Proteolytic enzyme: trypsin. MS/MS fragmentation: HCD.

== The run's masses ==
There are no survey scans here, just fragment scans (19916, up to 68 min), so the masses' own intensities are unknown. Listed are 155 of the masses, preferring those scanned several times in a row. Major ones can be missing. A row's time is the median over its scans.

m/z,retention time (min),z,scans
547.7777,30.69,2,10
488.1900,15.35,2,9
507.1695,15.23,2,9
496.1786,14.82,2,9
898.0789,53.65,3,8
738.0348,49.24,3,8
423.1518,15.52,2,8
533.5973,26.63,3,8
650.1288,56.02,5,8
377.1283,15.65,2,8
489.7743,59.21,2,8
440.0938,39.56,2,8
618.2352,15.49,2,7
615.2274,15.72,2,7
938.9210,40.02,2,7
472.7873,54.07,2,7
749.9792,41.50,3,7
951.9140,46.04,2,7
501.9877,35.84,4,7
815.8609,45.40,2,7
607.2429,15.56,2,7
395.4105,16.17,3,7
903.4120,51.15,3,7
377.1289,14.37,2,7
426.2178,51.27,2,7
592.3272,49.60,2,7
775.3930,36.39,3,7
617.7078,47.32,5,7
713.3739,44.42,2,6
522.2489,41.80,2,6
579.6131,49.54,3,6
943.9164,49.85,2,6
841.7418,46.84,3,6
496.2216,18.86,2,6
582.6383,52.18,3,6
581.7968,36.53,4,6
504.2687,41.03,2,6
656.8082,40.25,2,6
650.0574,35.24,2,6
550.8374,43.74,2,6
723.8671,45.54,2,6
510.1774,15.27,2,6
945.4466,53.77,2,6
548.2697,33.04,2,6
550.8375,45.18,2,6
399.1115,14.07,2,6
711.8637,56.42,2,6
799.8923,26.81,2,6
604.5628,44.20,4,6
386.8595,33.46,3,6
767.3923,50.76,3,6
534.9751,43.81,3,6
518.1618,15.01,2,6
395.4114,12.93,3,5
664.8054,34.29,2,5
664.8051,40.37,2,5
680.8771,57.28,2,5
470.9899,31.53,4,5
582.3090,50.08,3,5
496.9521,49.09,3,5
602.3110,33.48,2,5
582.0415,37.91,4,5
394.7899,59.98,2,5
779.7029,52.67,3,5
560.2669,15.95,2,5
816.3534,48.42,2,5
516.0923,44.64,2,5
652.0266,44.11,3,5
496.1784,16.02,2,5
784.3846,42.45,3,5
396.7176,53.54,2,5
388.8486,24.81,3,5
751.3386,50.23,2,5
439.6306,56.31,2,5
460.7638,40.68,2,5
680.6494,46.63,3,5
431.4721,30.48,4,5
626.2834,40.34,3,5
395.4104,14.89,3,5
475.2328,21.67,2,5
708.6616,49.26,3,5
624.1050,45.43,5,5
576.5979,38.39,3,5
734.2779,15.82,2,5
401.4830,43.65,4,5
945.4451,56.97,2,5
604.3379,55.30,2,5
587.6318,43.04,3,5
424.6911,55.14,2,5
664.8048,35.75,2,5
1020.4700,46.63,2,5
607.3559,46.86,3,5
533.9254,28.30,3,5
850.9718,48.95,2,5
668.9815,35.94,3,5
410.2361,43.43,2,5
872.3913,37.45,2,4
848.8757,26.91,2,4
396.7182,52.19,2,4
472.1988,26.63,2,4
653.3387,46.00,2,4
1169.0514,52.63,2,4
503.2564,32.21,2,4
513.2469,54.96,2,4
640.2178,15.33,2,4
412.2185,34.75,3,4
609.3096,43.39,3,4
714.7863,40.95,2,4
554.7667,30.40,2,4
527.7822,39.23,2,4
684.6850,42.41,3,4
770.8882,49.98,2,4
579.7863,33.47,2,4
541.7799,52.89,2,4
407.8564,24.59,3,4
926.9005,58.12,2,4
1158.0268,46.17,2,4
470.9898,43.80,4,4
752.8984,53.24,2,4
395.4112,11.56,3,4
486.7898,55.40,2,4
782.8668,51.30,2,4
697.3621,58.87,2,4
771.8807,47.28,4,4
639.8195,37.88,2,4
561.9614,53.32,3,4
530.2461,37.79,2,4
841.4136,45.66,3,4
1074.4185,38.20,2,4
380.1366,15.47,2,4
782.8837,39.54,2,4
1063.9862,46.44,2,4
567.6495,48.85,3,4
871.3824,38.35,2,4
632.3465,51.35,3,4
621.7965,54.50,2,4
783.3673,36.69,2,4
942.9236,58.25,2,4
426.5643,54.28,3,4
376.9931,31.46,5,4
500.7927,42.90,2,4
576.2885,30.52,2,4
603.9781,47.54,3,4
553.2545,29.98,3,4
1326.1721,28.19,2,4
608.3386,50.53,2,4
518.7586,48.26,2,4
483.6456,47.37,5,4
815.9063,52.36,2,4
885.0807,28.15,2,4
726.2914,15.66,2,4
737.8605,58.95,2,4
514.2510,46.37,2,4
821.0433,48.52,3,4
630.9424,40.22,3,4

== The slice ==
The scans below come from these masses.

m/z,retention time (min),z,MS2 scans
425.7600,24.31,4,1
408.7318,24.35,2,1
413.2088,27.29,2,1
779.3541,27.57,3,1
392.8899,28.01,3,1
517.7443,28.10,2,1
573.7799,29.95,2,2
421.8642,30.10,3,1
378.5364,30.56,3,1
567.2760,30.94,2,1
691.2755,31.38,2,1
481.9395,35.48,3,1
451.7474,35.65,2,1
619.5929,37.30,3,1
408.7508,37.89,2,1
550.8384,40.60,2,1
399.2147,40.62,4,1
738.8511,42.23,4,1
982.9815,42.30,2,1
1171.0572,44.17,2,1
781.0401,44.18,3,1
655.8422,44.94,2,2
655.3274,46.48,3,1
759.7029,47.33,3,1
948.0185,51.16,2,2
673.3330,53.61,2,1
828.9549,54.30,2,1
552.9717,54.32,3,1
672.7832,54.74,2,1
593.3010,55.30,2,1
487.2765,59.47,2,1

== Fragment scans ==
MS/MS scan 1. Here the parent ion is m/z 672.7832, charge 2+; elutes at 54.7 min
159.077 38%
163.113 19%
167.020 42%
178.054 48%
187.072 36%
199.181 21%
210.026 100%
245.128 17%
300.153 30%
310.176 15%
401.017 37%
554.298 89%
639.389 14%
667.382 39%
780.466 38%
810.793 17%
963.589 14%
Fragment matches: none made
Proposed sequence: no reliable match

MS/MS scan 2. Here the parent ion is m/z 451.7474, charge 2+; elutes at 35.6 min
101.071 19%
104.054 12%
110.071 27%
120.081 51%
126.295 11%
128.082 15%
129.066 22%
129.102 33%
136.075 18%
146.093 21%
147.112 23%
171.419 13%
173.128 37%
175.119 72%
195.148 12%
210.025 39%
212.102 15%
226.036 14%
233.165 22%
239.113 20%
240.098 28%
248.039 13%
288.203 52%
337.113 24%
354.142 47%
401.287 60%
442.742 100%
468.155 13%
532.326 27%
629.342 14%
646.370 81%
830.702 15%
Fragment matches: y1+ +R at 175.119; y2+ +L at 288.203; y3+ +L at 401.287; y4+ +M at 532.326; y5+ +N at 646.370; y5-NH3+ at 629.342; b2-H2O+ at 239.113; b2-NH3+ at 240.098; b3-NH3+ at 354.142; a1+ at 101.071; precursor-H2O++ at 442.742; immonium M at 104.054
Proposed sequence: QQNMLLR - 0.95

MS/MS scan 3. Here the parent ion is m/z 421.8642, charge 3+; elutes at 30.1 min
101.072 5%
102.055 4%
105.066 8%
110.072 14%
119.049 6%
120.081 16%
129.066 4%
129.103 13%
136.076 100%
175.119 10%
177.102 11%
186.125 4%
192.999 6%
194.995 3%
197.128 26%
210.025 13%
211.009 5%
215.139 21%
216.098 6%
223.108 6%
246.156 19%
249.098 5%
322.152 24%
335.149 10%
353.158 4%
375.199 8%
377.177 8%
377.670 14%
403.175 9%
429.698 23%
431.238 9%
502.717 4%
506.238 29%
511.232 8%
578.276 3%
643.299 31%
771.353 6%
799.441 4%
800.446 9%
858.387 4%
Fragment matches: y1+ +R at 175.119; y2+ +A at 246.156; y3+ +E at 375.199; y4+ +M at 506.238; y5+ +H at 643.299; y5++ at 322.152; y6+ +Q at 771.353; y7+ +S at 858.387; y7++ at 429.698; y8++ +Y at 511.232; y6-H2O++ at 377.177; y6-NH3++ at 377.670; y8-NH3++ at 502.717; a1+ at 102.055; a2+ at 215.139; int SQ at 216.098; int SQH-H2O at 335.149; int SQH at 353.158; immonium Q at 101.072; immonium H at 110.072; immonium Y at 136.076
Proposed sequence: ELYSQHMEAR - 0.99

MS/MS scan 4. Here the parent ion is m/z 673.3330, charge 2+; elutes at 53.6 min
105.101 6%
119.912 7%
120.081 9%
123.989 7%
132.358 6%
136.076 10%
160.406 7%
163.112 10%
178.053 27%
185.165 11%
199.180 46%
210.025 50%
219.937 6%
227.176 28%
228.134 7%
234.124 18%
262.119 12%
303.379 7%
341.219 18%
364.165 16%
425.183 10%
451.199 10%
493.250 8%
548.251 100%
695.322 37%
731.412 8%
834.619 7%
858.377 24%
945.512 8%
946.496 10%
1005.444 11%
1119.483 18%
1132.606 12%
Fragment matches: y3+ +C[+57.0215]GK at 364.165; y4+ +S at 451.199; y5+ +P at 548.251; y6+ +F at 695.322; y7+ +Y at 858.377; y8+ +F at 1005.444; y9+ +N at 1119.483; b2+ +IL at 227.176; b3+ +N at 341.219; a2+ at 199.180; int LN at 228.134; int NF-CO at 234.124; int NF at 262.119; int NFY at 425.183; immonium F at 120.081; immonium Y at 136.076
Proposed sequence: ILNFYFPSC[+57.0215]GK - 0.99

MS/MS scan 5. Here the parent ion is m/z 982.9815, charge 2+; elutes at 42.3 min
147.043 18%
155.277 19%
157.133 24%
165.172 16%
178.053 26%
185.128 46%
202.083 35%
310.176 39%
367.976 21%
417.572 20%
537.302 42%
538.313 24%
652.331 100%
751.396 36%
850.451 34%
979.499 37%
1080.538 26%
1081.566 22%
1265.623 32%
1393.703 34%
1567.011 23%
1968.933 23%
Fragment matches: y2+ +YK at 310.176; y4+ +NI at 537.302; y5+ +N[+0.9840] at 652.331; y6+ +V at 751.396; y7+ +V at 850.451; y8+ +E at 979.499; y9+ +T at 1080.538; y11+ +NA at 1265.623; y13+ +GA at 1393.703; b2+ +AL at 185.128; a2+ at 157.133; int NS at 202.083
Proposed sequence: ALADNSGANATEVVN[+0.9840]NIYK - 0.95

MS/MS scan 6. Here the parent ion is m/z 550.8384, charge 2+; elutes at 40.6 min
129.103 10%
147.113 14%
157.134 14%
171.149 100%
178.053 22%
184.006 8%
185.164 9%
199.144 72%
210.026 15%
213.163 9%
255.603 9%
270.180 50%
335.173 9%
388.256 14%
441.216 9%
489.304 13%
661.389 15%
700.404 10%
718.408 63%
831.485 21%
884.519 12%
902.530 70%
Fragment matches: y1+ +K at 147.113; y4+ +GAL at 388.256; y5+ +T at 489.304; y7+ +TA at 661.389; y8+ +G at 718.408; y9+ +L at 831.485; y10+ +A at 902.530; b2+ +VV at 199.144; b3+ +A at 270.180; y1-H2O+ at 129.103; y8-H2O+ at 700.404; y10-H2O+ at 884.519; a2+ at 171.149
Proposed sequence: VVALGTATGALK - 0.99

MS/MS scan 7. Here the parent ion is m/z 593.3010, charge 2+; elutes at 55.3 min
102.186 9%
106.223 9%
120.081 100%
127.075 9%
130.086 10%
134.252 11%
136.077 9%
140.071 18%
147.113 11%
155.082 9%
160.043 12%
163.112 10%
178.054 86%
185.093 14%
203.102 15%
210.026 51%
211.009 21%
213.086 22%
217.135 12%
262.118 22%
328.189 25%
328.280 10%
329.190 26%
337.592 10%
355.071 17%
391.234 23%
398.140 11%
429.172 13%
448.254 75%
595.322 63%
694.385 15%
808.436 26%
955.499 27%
Fragment matches: y1+ +K at 147.113; y3+ +PF at 391.234; y4+ +G at 448.254; y5+ +F at 595.322; y6+ +V at 694.385; y7+ +N at 808.436; y8+ +F at 955.499; y1-NH3+ at 130.086; b2-H2O+ at 213.086; a2+ at 203.102; int GP at 155.082; int FN at 262.118; immonium F at 120.081
Proposed sequence: ETFNVFGPFK - 0.99

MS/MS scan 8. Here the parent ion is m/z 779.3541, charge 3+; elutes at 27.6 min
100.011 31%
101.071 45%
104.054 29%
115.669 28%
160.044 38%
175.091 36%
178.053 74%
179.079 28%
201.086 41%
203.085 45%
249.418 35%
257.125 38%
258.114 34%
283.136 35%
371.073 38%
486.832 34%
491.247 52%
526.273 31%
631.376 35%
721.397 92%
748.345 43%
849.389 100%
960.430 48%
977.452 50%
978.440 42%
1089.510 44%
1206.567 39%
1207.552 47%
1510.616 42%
Fragment matches: y4+ at 491.247; y6+ +EQ at 748.345; y7+ +T at 849.389; y8+ +Q at 977.452; y10+ +TQ at 1206.567; b2+ +MA at 203.085; y8-NH3+ at 960.430; a2+ at 175.091; immonium Q at 101.071; immonium M at 104.054
Proposed sequence: MAAEREGQQQTQQTEQSQEK isolated at M+1 - 0.40; alternatively MAAEREGQQ[+0.9840]QTQQTEQSQEK - 0.10; alternatively MAAEREGQQQ[+0.9840]TQQTEQSQEK - 0.10; alternatively MAAEREGQ[+0.9840]QQTQQTEQSQEK - 0.10
Deamidation and a 13C precursor both add about 1 Da.

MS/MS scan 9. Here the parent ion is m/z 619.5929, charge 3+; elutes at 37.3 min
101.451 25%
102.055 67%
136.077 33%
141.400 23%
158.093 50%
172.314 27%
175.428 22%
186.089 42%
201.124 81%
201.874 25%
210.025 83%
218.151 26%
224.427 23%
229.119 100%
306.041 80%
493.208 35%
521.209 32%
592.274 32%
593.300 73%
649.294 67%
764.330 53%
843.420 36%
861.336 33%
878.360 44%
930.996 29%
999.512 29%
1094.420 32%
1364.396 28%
Fragment matches: y2+ +AK at 218.151; y4+ +C[+57.0215]D at 493.208; y5+ +V at 592.274; y6+ +G at 649.294; y7+ +N[+0.9840] at 764.330; y8+ +N at 878.360; b2+ +NA at 186.089; b5+ +GYD at 521.209; y2-NH3+ at 201.124; y8-NH3+ at 861.336; a2+ at 158.093; int DI at 229.119; immonium E at 102.055; immonium Y at 136.077
Proposed sequence: NAGYDIESENN[+0.9840]GVC[+57.0215]DAK - 0.90

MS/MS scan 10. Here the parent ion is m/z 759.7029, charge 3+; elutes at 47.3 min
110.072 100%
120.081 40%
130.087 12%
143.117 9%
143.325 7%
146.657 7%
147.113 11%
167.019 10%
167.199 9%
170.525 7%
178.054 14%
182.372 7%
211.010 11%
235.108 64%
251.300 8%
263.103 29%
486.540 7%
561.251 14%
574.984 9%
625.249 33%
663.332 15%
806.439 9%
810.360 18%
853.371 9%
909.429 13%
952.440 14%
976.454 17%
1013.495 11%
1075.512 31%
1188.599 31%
Fragment matches: y1+ +K at 147.113; b2+ +DF at 263.103; b5+ +FTN at 625.249; b8+ +HTL at 976.454; b9+ +V at 1075.512; b10+ +L at 1188.599; b11++ +H at 663.332; y1-NH3+ at 130.087; y5-CH4SO+ at 561.251; a2+ at 235.108; immonium H at 110.072; immonium F at 120.081
Proposed sequence: DFFTNHTLVLHVARSEM[+15.9949]DK isolated at M+1 - 0.60

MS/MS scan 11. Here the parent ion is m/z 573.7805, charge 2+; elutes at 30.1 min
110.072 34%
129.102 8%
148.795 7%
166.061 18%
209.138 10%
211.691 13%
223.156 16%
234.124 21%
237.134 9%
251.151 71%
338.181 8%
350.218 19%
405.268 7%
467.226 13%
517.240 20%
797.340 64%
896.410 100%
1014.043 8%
Fragment matches: y2+ +YR at 338.181; y3+ +E at 467.226; y7+ at 797.340; y8+ +V at 896.410; y9++ +H at 517.240; b2+ +LH at 251.151; b3+ +V at 350.218; a2+ at 223.156; int HV-CO at 209.138; int HV at 237.134; immonium H at 110.072
Proposed sequence: LHVGSADEYR - 0.99

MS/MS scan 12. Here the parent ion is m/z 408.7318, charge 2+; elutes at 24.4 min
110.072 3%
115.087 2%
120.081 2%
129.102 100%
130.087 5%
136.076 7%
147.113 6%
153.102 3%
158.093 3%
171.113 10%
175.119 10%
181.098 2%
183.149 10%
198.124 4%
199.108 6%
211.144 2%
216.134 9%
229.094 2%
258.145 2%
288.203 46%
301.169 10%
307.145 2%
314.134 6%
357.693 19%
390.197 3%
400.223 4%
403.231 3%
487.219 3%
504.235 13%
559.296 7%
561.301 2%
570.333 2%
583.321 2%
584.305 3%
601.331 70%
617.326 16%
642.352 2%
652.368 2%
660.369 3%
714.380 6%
Fragment matches: y1+ +R at 175.119; y2+ +L at 288.203; y5+ +PSE at 601.331; y5++ at 301.169; b2+ +KS at 216.134; b4+ +PS at 400.223; b6+ +EL at 642.352; y1-NH3+ at 158.093; y5-H2O+ at 583.321; y5-NH3+ at 584.305; b2-H2O+ at 198.124; b2-NH3+ at 199.108; int PSE at 314.134
Proposed sequence: KSPSELR - 0.60

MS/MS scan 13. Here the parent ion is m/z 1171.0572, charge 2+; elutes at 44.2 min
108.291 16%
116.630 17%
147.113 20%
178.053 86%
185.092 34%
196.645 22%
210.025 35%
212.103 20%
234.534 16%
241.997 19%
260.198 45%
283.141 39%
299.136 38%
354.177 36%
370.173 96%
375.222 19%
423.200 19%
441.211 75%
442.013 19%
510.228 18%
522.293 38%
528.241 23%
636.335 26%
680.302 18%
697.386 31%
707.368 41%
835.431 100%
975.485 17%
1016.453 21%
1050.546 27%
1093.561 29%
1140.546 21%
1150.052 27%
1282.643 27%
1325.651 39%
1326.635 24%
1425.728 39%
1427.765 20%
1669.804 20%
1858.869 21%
Fragment matches: y1+ +K at 147.113; y2+ +I at 260.198; y3+ +D at 375.222; y4+ +F at 522.293; y10+ at 1093.561; y12+ +TM at 1325.651; b2+ +SP at 185.092; b3+ +N at 299.136; b4+ +A at 370.173; b5+ +A at 441.211; b6+ +S at 528.241; b11+ at 1016.453; y9-NH3+ at 975.485; b5-H2O+ at 423.200; b6-H2O+ at 510.228; int PN at 212.103; int PNA at 283.141; int PNAA at 354.177
Proposed sequence: SPNAASTSSNVTMTRGAAN[+0.9840]FDIK - 0.85

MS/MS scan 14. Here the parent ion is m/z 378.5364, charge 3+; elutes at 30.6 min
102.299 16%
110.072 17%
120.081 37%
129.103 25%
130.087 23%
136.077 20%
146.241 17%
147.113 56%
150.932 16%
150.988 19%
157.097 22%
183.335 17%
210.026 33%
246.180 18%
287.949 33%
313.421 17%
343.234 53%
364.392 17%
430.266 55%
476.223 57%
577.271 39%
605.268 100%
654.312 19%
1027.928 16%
Fragment matches: y1+ +K at 147.113; y2+ +V at 246.180; y3+ +P at 343.234; y4+ +S at 430.266; b4+ at 476.223; b5+ +E at 605.268; y1-H2O+ at 129.103; y1-NH3+ at 130.087; a5+ at 577.271; immonium F at 120.081
Proposed sequence: FRGDEVSPVK - 0.99

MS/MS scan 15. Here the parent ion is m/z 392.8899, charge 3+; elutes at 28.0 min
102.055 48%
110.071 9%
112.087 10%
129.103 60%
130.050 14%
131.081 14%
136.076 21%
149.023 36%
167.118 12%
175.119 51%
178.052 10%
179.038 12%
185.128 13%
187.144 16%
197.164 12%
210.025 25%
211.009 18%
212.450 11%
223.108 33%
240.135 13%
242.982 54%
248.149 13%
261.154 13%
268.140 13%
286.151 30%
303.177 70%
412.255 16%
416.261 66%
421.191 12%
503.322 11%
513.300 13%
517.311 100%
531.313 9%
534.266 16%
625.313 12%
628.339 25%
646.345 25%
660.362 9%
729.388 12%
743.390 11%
Fragment matches: y1+ +R at 175.119; y2+ +Q at 303.177; y3+ +L at 416.261; y4+ +T at 517.311; y5+ +E at 646.345; b5+ at 531.313; b6+ +E at 660.362; y2-NH3+ at 286.151; y5-H2O+ at 628.339; y6-H2O+ at 729.388; b4-H2O+ at 412.255; b5-H2O+ at 513.300; b7-H2O+ at 743.390; a5+ at 503.322; immonium E at 102.055; immonium R-NH3 at 112.087
Proposed sequence: KISTTETLQR - 0.99

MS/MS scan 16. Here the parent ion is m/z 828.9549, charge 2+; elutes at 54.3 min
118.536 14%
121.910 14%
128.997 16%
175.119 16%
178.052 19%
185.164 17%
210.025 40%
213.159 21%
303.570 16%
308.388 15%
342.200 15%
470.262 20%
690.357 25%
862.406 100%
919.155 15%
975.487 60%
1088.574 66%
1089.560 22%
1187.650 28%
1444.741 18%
Fragment matches: y1+ +R at 175.119; y5+ at 690.357; y7+ +GD at 862.406; y8+ +I at 975.487; y9+ +L at 1088.574; y10+ +V at 1187.650; y12+ +EQ at 1444.741; b2+ +VI at 213.159; b3+ +E at 342.200; b4+ +Q at 470.262; a2+ at 185.164
Proposed sequence: VIEQVLIGDEC[+57.0215]LIR - 0.99

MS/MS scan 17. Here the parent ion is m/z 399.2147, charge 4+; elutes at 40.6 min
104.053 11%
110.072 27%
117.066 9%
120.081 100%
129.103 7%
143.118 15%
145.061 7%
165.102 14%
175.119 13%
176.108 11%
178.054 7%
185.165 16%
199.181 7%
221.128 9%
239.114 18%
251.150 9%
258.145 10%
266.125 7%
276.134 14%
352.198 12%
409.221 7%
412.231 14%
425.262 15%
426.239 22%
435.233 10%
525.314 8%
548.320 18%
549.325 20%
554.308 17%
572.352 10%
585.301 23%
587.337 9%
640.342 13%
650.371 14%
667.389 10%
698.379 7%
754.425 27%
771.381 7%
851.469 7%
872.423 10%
Fragment matches: y3+ +HQK at 412.231; y4+ +L at 525.314; y5+ +D at 640.342; y6+ +M at 771.381; y7+ +T at 872.423; b2+ +SG at 145.061; b3+ +L at 258.145; y1-H2O+ at 129.103; a2+ at 117.066; immonium M at 104.053; immonium H at 110.072
Proposed sequence: SGLTHIITMDLHQK - 0.99

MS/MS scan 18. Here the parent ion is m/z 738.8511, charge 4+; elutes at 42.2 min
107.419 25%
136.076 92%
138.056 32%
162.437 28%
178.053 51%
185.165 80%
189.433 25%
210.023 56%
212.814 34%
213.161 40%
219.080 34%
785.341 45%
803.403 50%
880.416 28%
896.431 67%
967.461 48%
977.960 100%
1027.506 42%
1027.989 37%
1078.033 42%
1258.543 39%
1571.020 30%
Fragment matches: y7+ at 785.341; y14++ at 803.403; y16++ +GE at 896.431; y17++ +Y at 977.960; y18++ +V at 1027.506; y19++ +T at 1078.033; b2+ +LV at 213.161; a2+ at 185.165; immonium Y at 136.076
Proposed sequence: LVYSSSC[+57.0215]TVYGEPERLPIDEGHETGR isolated at M+1 - 0.90

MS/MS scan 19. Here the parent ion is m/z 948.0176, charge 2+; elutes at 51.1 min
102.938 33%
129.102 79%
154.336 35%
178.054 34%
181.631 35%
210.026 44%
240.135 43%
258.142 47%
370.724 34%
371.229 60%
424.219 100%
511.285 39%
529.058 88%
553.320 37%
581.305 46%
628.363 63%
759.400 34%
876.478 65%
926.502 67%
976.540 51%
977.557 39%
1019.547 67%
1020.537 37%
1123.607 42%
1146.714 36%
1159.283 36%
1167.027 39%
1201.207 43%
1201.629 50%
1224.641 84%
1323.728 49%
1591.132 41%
Fragment matches: y4+ at 581.305; y8+ at 1019.547; b2+ +KE at 258.142; b3+ +L at 371.229; b6+ +SAV at 628.363; b8+ +TF at 876.478; b11+ +PDI at 1201.629; y1-H2O+ at 129.102; b2-H2O+ at 240.135; b5-H2O+ at 511.285
Proposed sequence: KELSAVTFPDIIRN[+0.9840]YK - 0.50

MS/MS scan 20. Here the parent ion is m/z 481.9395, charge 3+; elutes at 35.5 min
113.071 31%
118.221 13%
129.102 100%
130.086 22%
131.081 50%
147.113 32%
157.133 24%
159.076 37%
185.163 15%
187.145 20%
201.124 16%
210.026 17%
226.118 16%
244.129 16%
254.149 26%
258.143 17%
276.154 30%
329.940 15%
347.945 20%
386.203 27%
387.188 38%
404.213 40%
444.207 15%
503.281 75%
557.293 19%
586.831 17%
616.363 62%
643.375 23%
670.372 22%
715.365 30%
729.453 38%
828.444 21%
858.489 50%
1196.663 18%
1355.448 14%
Fragment matches: y1+ +K at 147.113; y2+ +E at 276.154; y3+ +Q at 404.213; y4+ +V at 503.281; y5+ +I at 616.363; y6+ +I at 729.453; y7+ +E at 858.489; y10++ +ADK at 586.831; y11++ +L at 643.375; b2+ +GT at 159.076; b7+ at 715.365; b8+ +I at 828.444; y1-H2O+ at 129.102; y1-NH3+ at 130.086; y2-H2O+ at 258.143; y3-H2O+ at 386.203; y3-NH3+ at 387.188; b3-H2O+ at 254.149; a2+ at 131.081; int DK at 244.129; int ADKE at 444.207
Proposed sequence: GTLADKEIIVQEK - 0.99

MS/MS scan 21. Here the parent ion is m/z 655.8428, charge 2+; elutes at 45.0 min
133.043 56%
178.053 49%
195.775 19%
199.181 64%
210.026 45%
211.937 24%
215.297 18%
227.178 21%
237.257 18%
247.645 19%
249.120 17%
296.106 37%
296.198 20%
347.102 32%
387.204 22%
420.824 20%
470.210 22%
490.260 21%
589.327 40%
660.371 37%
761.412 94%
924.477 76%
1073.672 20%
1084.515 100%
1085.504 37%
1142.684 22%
Fragment matches: y4+ at 490.260; y5+ +V at 589.327; y6+ +A at 660.371; y7+ +T at 761.412; y8+ +Y at 924.477; y9+ +C[+57.0215] at 1084.515; b2+ +LL at 227.178; b3+ +C[+57.0215] at 387.204; a2+ at 199.181; immonium C(cam) at 133.043
Proposed sequence: LLC[+57.0215]YTAVVESR - 0.99

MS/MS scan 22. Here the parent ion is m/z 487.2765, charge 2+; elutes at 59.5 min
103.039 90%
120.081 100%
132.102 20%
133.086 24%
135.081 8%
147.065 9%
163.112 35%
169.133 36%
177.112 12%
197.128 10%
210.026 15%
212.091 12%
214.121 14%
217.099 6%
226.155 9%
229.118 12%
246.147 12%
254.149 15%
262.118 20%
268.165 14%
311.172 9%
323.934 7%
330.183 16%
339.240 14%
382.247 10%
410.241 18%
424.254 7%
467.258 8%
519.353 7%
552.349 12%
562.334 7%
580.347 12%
Fragment matches: none made
Proposed sequence: unassigned

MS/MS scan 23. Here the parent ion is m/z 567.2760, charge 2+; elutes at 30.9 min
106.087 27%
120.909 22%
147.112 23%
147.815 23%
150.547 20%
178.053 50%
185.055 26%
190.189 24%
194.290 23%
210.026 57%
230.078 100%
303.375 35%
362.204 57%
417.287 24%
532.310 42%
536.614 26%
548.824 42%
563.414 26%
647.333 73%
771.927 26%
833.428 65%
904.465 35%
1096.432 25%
Fragment matches: y1+ +K at 147.112; y3+ +SQ at 362.204; y5+ +GI at 532.310; y6+ +D at 647.333; y8+ +SV at 833.428; y9+ +A at 904.465; b2+ +DN at 230.078
Proposed sequence: DNASVDGISQK - 0.99

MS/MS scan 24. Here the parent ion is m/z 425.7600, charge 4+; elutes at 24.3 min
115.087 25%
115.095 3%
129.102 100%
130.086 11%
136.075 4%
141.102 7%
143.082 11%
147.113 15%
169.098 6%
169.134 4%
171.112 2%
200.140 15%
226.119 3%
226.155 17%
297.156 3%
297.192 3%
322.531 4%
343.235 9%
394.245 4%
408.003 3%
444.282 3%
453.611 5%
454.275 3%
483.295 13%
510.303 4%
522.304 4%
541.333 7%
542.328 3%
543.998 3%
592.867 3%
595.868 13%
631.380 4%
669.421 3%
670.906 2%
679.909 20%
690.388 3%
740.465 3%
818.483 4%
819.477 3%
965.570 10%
Fragment matches: y1+ +K at 147.113; y3+ +PV at 343.235; y4+ +T at 444.282; y5+ +P at 541.333; y6+ +K at 669.421; y7+ +A at 740.465; y9+ +PQ at 965.570; y9++ at 483.295; y9+++ at 322.531; y11++ +PK at 595.868; y12++ +A at 631.380; y13++ +P at 679.909; y13+++ at 453.611; y16++++ +AAK at 408.003; b2+ +AA at 143.082; b6+ at 510.303; y1-H2O+ at 129.102; y1-NH3+ at 130.086; y13-H2O++ at 670.906; a2+ at 115.087; int PA-CO at 141.102; int PA at 169.098; int AK at 200.140; int PQ at 226.119; int KP at 226.155; int PQA at 297.156; int AKP at 297.192; int KPAP at 394.245; int PKPQA at 522.304
Proposed sequence: AAAKPAPKPQAKPTPVK - 0.99

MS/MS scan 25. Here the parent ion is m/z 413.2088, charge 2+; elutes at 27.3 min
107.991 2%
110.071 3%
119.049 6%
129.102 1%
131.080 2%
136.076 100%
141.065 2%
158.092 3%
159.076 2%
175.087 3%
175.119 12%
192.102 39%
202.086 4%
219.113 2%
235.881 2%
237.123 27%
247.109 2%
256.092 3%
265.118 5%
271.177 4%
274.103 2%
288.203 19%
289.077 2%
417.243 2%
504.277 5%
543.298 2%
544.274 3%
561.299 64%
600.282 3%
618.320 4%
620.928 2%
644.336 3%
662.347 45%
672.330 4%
Fragment matches: y1+ +R at 175.119; y2+ +I at 288.203; y3+ +E at 417.243; y4+ +S at 504.277; y5+ +G at 561.299; y6+ +T at 662.347; b2+ +YT at 265.118; y1-NH3+ at 158.092; y2-NH3+ at 271.177; y5-NH3+ at 544.274; y6-H2O+ at 644.336; b2-H2O+ at 247.109; a2+ at 237.123; int TG-CO at 131.080; int TG-H2O at 141.065; int TG at 159.076; int GSE-H2O at 256.092; int GSE at 274.103; immonium Y at 136.076
Proposed sequence: YTGSEIR - 0.99

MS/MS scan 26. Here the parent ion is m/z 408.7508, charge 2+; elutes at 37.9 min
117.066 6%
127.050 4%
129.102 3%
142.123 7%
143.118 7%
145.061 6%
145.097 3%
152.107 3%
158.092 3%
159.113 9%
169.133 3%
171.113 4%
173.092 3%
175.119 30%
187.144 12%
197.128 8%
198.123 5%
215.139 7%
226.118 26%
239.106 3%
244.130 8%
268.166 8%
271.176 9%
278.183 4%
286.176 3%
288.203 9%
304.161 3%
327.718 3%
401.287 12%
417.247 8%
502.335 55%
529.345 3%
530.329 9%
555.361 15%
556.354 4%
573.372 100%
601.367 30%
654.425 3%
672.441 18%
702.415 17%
Fragment matches: y1+ +R at 175.119; y2+ +L at 288.203; y3+ +I at 401.287; y4+ +T at 502.335; y5+ +A at 573.372; y6+ +V at 672.441; b2+ +GS at 145.061; b3+ +V at 244.130; y1-NH3+ at 158.092; y2-NH3+ at 271.176; y5-H2O+ at 555.361; y5-H2O++ at 278.183; y6-H2O+ at 654.425; y6-H2O++ at 327.718; b2-H2O+ at 127.050; b3-H2O+ at 226.118; a2+ at 117.066; int VA-CO at 143.118; int AT-CO at 145.097; int VA at 171.113; int AT at 173.092; int TI-CO at 187.144; int TI-H2O at 197.128; int TI at 215.139; int ATI-H2O at 268.166; int ATI at 286.176
Proposed sequence: GSVATILR - 0.99

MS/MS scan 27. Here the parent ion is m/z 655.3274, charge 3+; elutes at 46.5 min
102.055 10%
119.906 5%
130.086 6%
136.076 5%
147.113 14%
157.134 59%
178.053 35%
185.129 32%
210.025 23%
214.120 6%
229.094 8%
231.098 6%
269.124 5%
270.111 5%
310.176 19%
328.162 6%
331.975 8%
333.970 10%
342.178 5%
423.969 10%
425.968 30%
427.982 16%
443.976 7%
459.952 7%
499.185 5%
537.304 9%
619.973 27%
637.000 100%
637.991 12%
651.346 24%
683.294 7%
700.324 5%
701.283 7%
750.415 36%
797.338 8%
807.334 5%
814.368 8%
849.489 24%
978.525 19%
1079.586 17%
Against scan 5, the neutral mass is about 0.99 Da lighter. Shared peaks include that scan's b2+, y2+ and y4+. Shifted by that mass: that scan's y5+ to 651.346, y6+ to 750.415, y8+ to 978.525.
Fragment matches: y1+ +K at 147.113; y2+ +Y at 310.176; y4+ +NI at 537.304; y5+ +N at 651.346; y6+ +V at 750.415; y7+ +V at 849.489; y8+ +E at 978.525; b2+ +AL at 185.129; b8+ at 700.324; b9+ +N at 814.368; y1-NH3+ at 130.086; b8-NH3+ at 683.294; b9-NH3+ at 797.338; a2+ at 157.134; int VN at 214.120; int NN at 229.094; int TE at 231.098; int VNN at 328.162; int NNI at 342.178; immonium E at 102.055; immonium Y at 136.076
Proposed sequence: ALADNSGANATEVVNNIYK - 0.99

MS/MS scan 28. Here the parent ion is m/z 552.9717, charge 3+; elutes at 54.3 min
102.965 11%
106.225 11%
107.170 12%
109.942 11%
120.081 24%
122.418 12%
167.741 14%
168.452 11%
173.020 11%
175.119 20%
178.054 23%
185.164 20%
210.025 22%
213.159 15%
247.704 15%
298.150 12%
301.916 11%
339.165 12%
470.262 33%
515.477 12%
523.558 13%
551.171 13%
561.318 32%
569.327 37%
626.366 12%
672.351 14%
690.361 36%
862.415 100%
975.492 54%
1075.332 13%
Same neutral mass as scan 16, in a different charge state and at about the same time. Shared peaks include scan 16's b2+, b4+, y1+, y5+, y7+ and y8+.
Fragment matches: y1+ +R at 175.119; y4+ +C[+57.0215]LI at 561.318; y5+ +E at 690.361; y7+ +GD at 862.415; y8+ +I at 975.492; b2+ +VI at 213.159; b4+ +EQ at 470.262; b5+ +V at 569.327; y5-H2O+ at 672.351; a2+ at 185.164
Proposed sequence: VIEQVLIGDEC[+57.0215]LIR - 0.99

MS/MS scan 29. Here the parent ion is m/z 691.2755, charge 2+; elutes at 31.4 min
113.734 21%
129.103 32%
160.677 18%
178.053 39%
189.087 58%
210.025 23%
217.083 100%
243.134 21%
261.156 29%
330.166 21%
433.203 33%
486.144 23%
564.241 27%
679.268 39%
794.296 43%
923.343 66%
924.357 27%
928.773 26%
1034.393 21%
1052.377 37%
Fragment matches: y2+ +NK at 261.156; y4+ +GD at 433.203; y5+ +M at 564.241; y6+ +D at 679.268; y7+ +N[+0.9840] at 794.296; y8+ +E at 923.343; y9+ +E at 1052.377; b2+ +SE at 217.083; b3+ +L at 330.166; y1-H2O+ at 129.103; a2+ at 189.087; int EL at 243.134
Proposed sequence: SELEEN[+0.9840]DMGDNK - 0.99

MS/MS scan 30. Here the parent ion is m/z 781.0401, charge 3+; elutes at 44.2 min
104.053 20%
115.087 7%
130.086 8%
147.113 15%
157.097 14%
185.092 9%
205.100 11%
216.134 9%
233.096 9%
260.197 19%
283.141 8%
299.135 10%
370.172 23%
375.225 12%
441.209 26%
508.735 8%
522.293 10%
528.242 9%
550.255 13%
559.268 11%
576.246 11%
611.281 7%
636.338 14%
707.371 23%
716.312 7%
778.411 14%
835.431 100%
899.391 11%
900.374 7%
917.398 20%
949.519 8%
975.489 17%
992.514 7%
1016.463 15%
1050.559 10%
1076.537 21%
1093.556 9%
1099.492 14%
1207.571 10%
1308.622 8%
The same neutral mass as scan 13, in a different charge state and at about the same time. A modification may sit on another residue here, which would move the fragments between the two sites. The peaks in common include that scan's b5+, b6+, b11+, y1+, y2+, y3+, y4+ and y10+.
Fragment matches: y1+ +K at 147.113; y2+ +I at 260.197; y3+ +D at 375.225; y4+ +F at 522.293; y5+ +N at 636.338; y6+ +A at 707.371; y7+ +A at 778.411; y8+ +G at 835.431; y9+ +R[+0.9840] at 992.514; y10+ +T at 1093.556; b2+ +SP at 185.092; b3+ +N at 299.135; b4+ +A at 370.172; b5+ +A at 441.209; b6+ +S at 528.242; b10+ at 917.398; b11+ +V at 1016.463; y1-NH3+ at 130.086; y9-NH3+ at 975.489; y10-NH3+ at 1076.537; y11-NH3+ at 1207.571; y12-NH3+ at 1308.622; b7-H2O+ at 611.281; b10-H2O+ at 899.391; b10-NH3+ at 900.374; b12-H2O+ at 1099.492; a2+ at 157.097; int TM-CO at 205.100; int TM at 233.096; int PNA at 283.141; immonium M at 104.053
Proposed sequence: SPNAASTSSNVTMTR[+0.9840]GAANFDIK - 0.90

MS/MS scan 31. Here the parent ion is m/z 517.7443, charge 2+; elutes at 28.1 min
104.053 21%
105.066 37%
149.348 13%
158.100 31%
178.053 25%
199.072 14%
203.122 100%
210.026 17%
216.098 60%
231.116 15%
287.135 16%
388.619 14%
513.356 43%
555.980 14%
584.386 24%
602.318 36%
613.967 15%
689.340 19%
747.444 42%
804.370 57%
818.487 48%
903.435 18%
Fragment matches: y6+ at 602.318; y7+ +S at 689.340; y8+ +D at 804.370; y9+ +V at 903.435; b2+ +MV at 231.116; a2+ at 203.122; immonium M at 104.053
Proposed sequence: MVDSPETAGK - 0.90
Probable co-eluting peptide: SQAYAPLKR/2 at m/z 517.29, with b2+ at 216.098; b3+ at 287.135; y5+ at 584.386; y6+ at 747.444; y7+ at 818.487

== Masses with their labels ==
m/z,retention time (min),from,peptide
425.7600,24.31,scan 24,AAAKPAPKPQAKPTPVK
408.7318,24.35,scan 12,KSPSELR (uncertain)
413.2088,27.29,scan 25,YTGSEIR
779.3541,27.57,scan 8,MAAEREGQQQTQQTEQSQEK isolated at M+1 (only a guess)
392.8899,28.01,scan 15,KISTTETLQR
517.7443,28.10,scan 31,MVDSPETAGK
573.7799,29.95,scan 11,LHVGSADEYR
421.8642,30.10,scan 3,ELYSQHMEAR
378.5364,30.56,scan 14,FRGDEVSPVK
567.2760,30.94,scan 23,DNASVDGISQK
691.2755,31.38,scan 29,SELEEN[+0.9840]DMGDNK
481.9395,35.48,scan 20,GTLADKEIIVQEK
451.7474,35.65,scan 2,QQNMLLR
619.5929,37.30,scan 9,NAGYDIESENN[+0.9840]GVC[+57.0215]DAK
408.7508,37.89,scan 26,GSVATILR
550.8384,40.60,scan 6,VVALGTATGALK
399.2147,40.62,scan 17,SGLTHIITMDLHQK
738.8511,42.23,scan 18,LVYSSSC[+57.0215]TVYGEPERLPIDEGHETGR isolated at M+1
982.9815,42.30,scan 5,ALADNSGANATEVVN[+0.9840]NIYK
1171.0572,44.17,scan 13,SPNAASTSSNVTMTRGAAN[+0.9840]FDIK
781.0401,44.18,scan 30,SPNAASTSSNVTMTR[+0.9840]GAANFDIK
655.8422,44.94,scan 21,LLC[+57.0215]YTAVVESR
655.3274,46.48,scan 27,ALADNSGANATEVVNNIYK
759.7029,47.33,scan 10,DFFTNHTLVLHVARSEM[+15.9949]DK isolated at M+1 (uncertain)
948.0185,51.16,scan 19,KELSAVTFPDIIRN[+0.9840]YK (only a guess)
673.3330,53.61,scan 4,ILNFYFPSC[+57.0215]GK
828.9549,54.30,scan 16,VIEQVLIGDEC[+57.0215]LIR
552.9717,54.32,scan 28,VIEQVLIGDEC[+57.0215]LIR
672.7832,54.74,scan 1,unknown
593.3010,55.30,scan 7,ETFNVFGPFK
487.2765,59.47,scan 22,unknown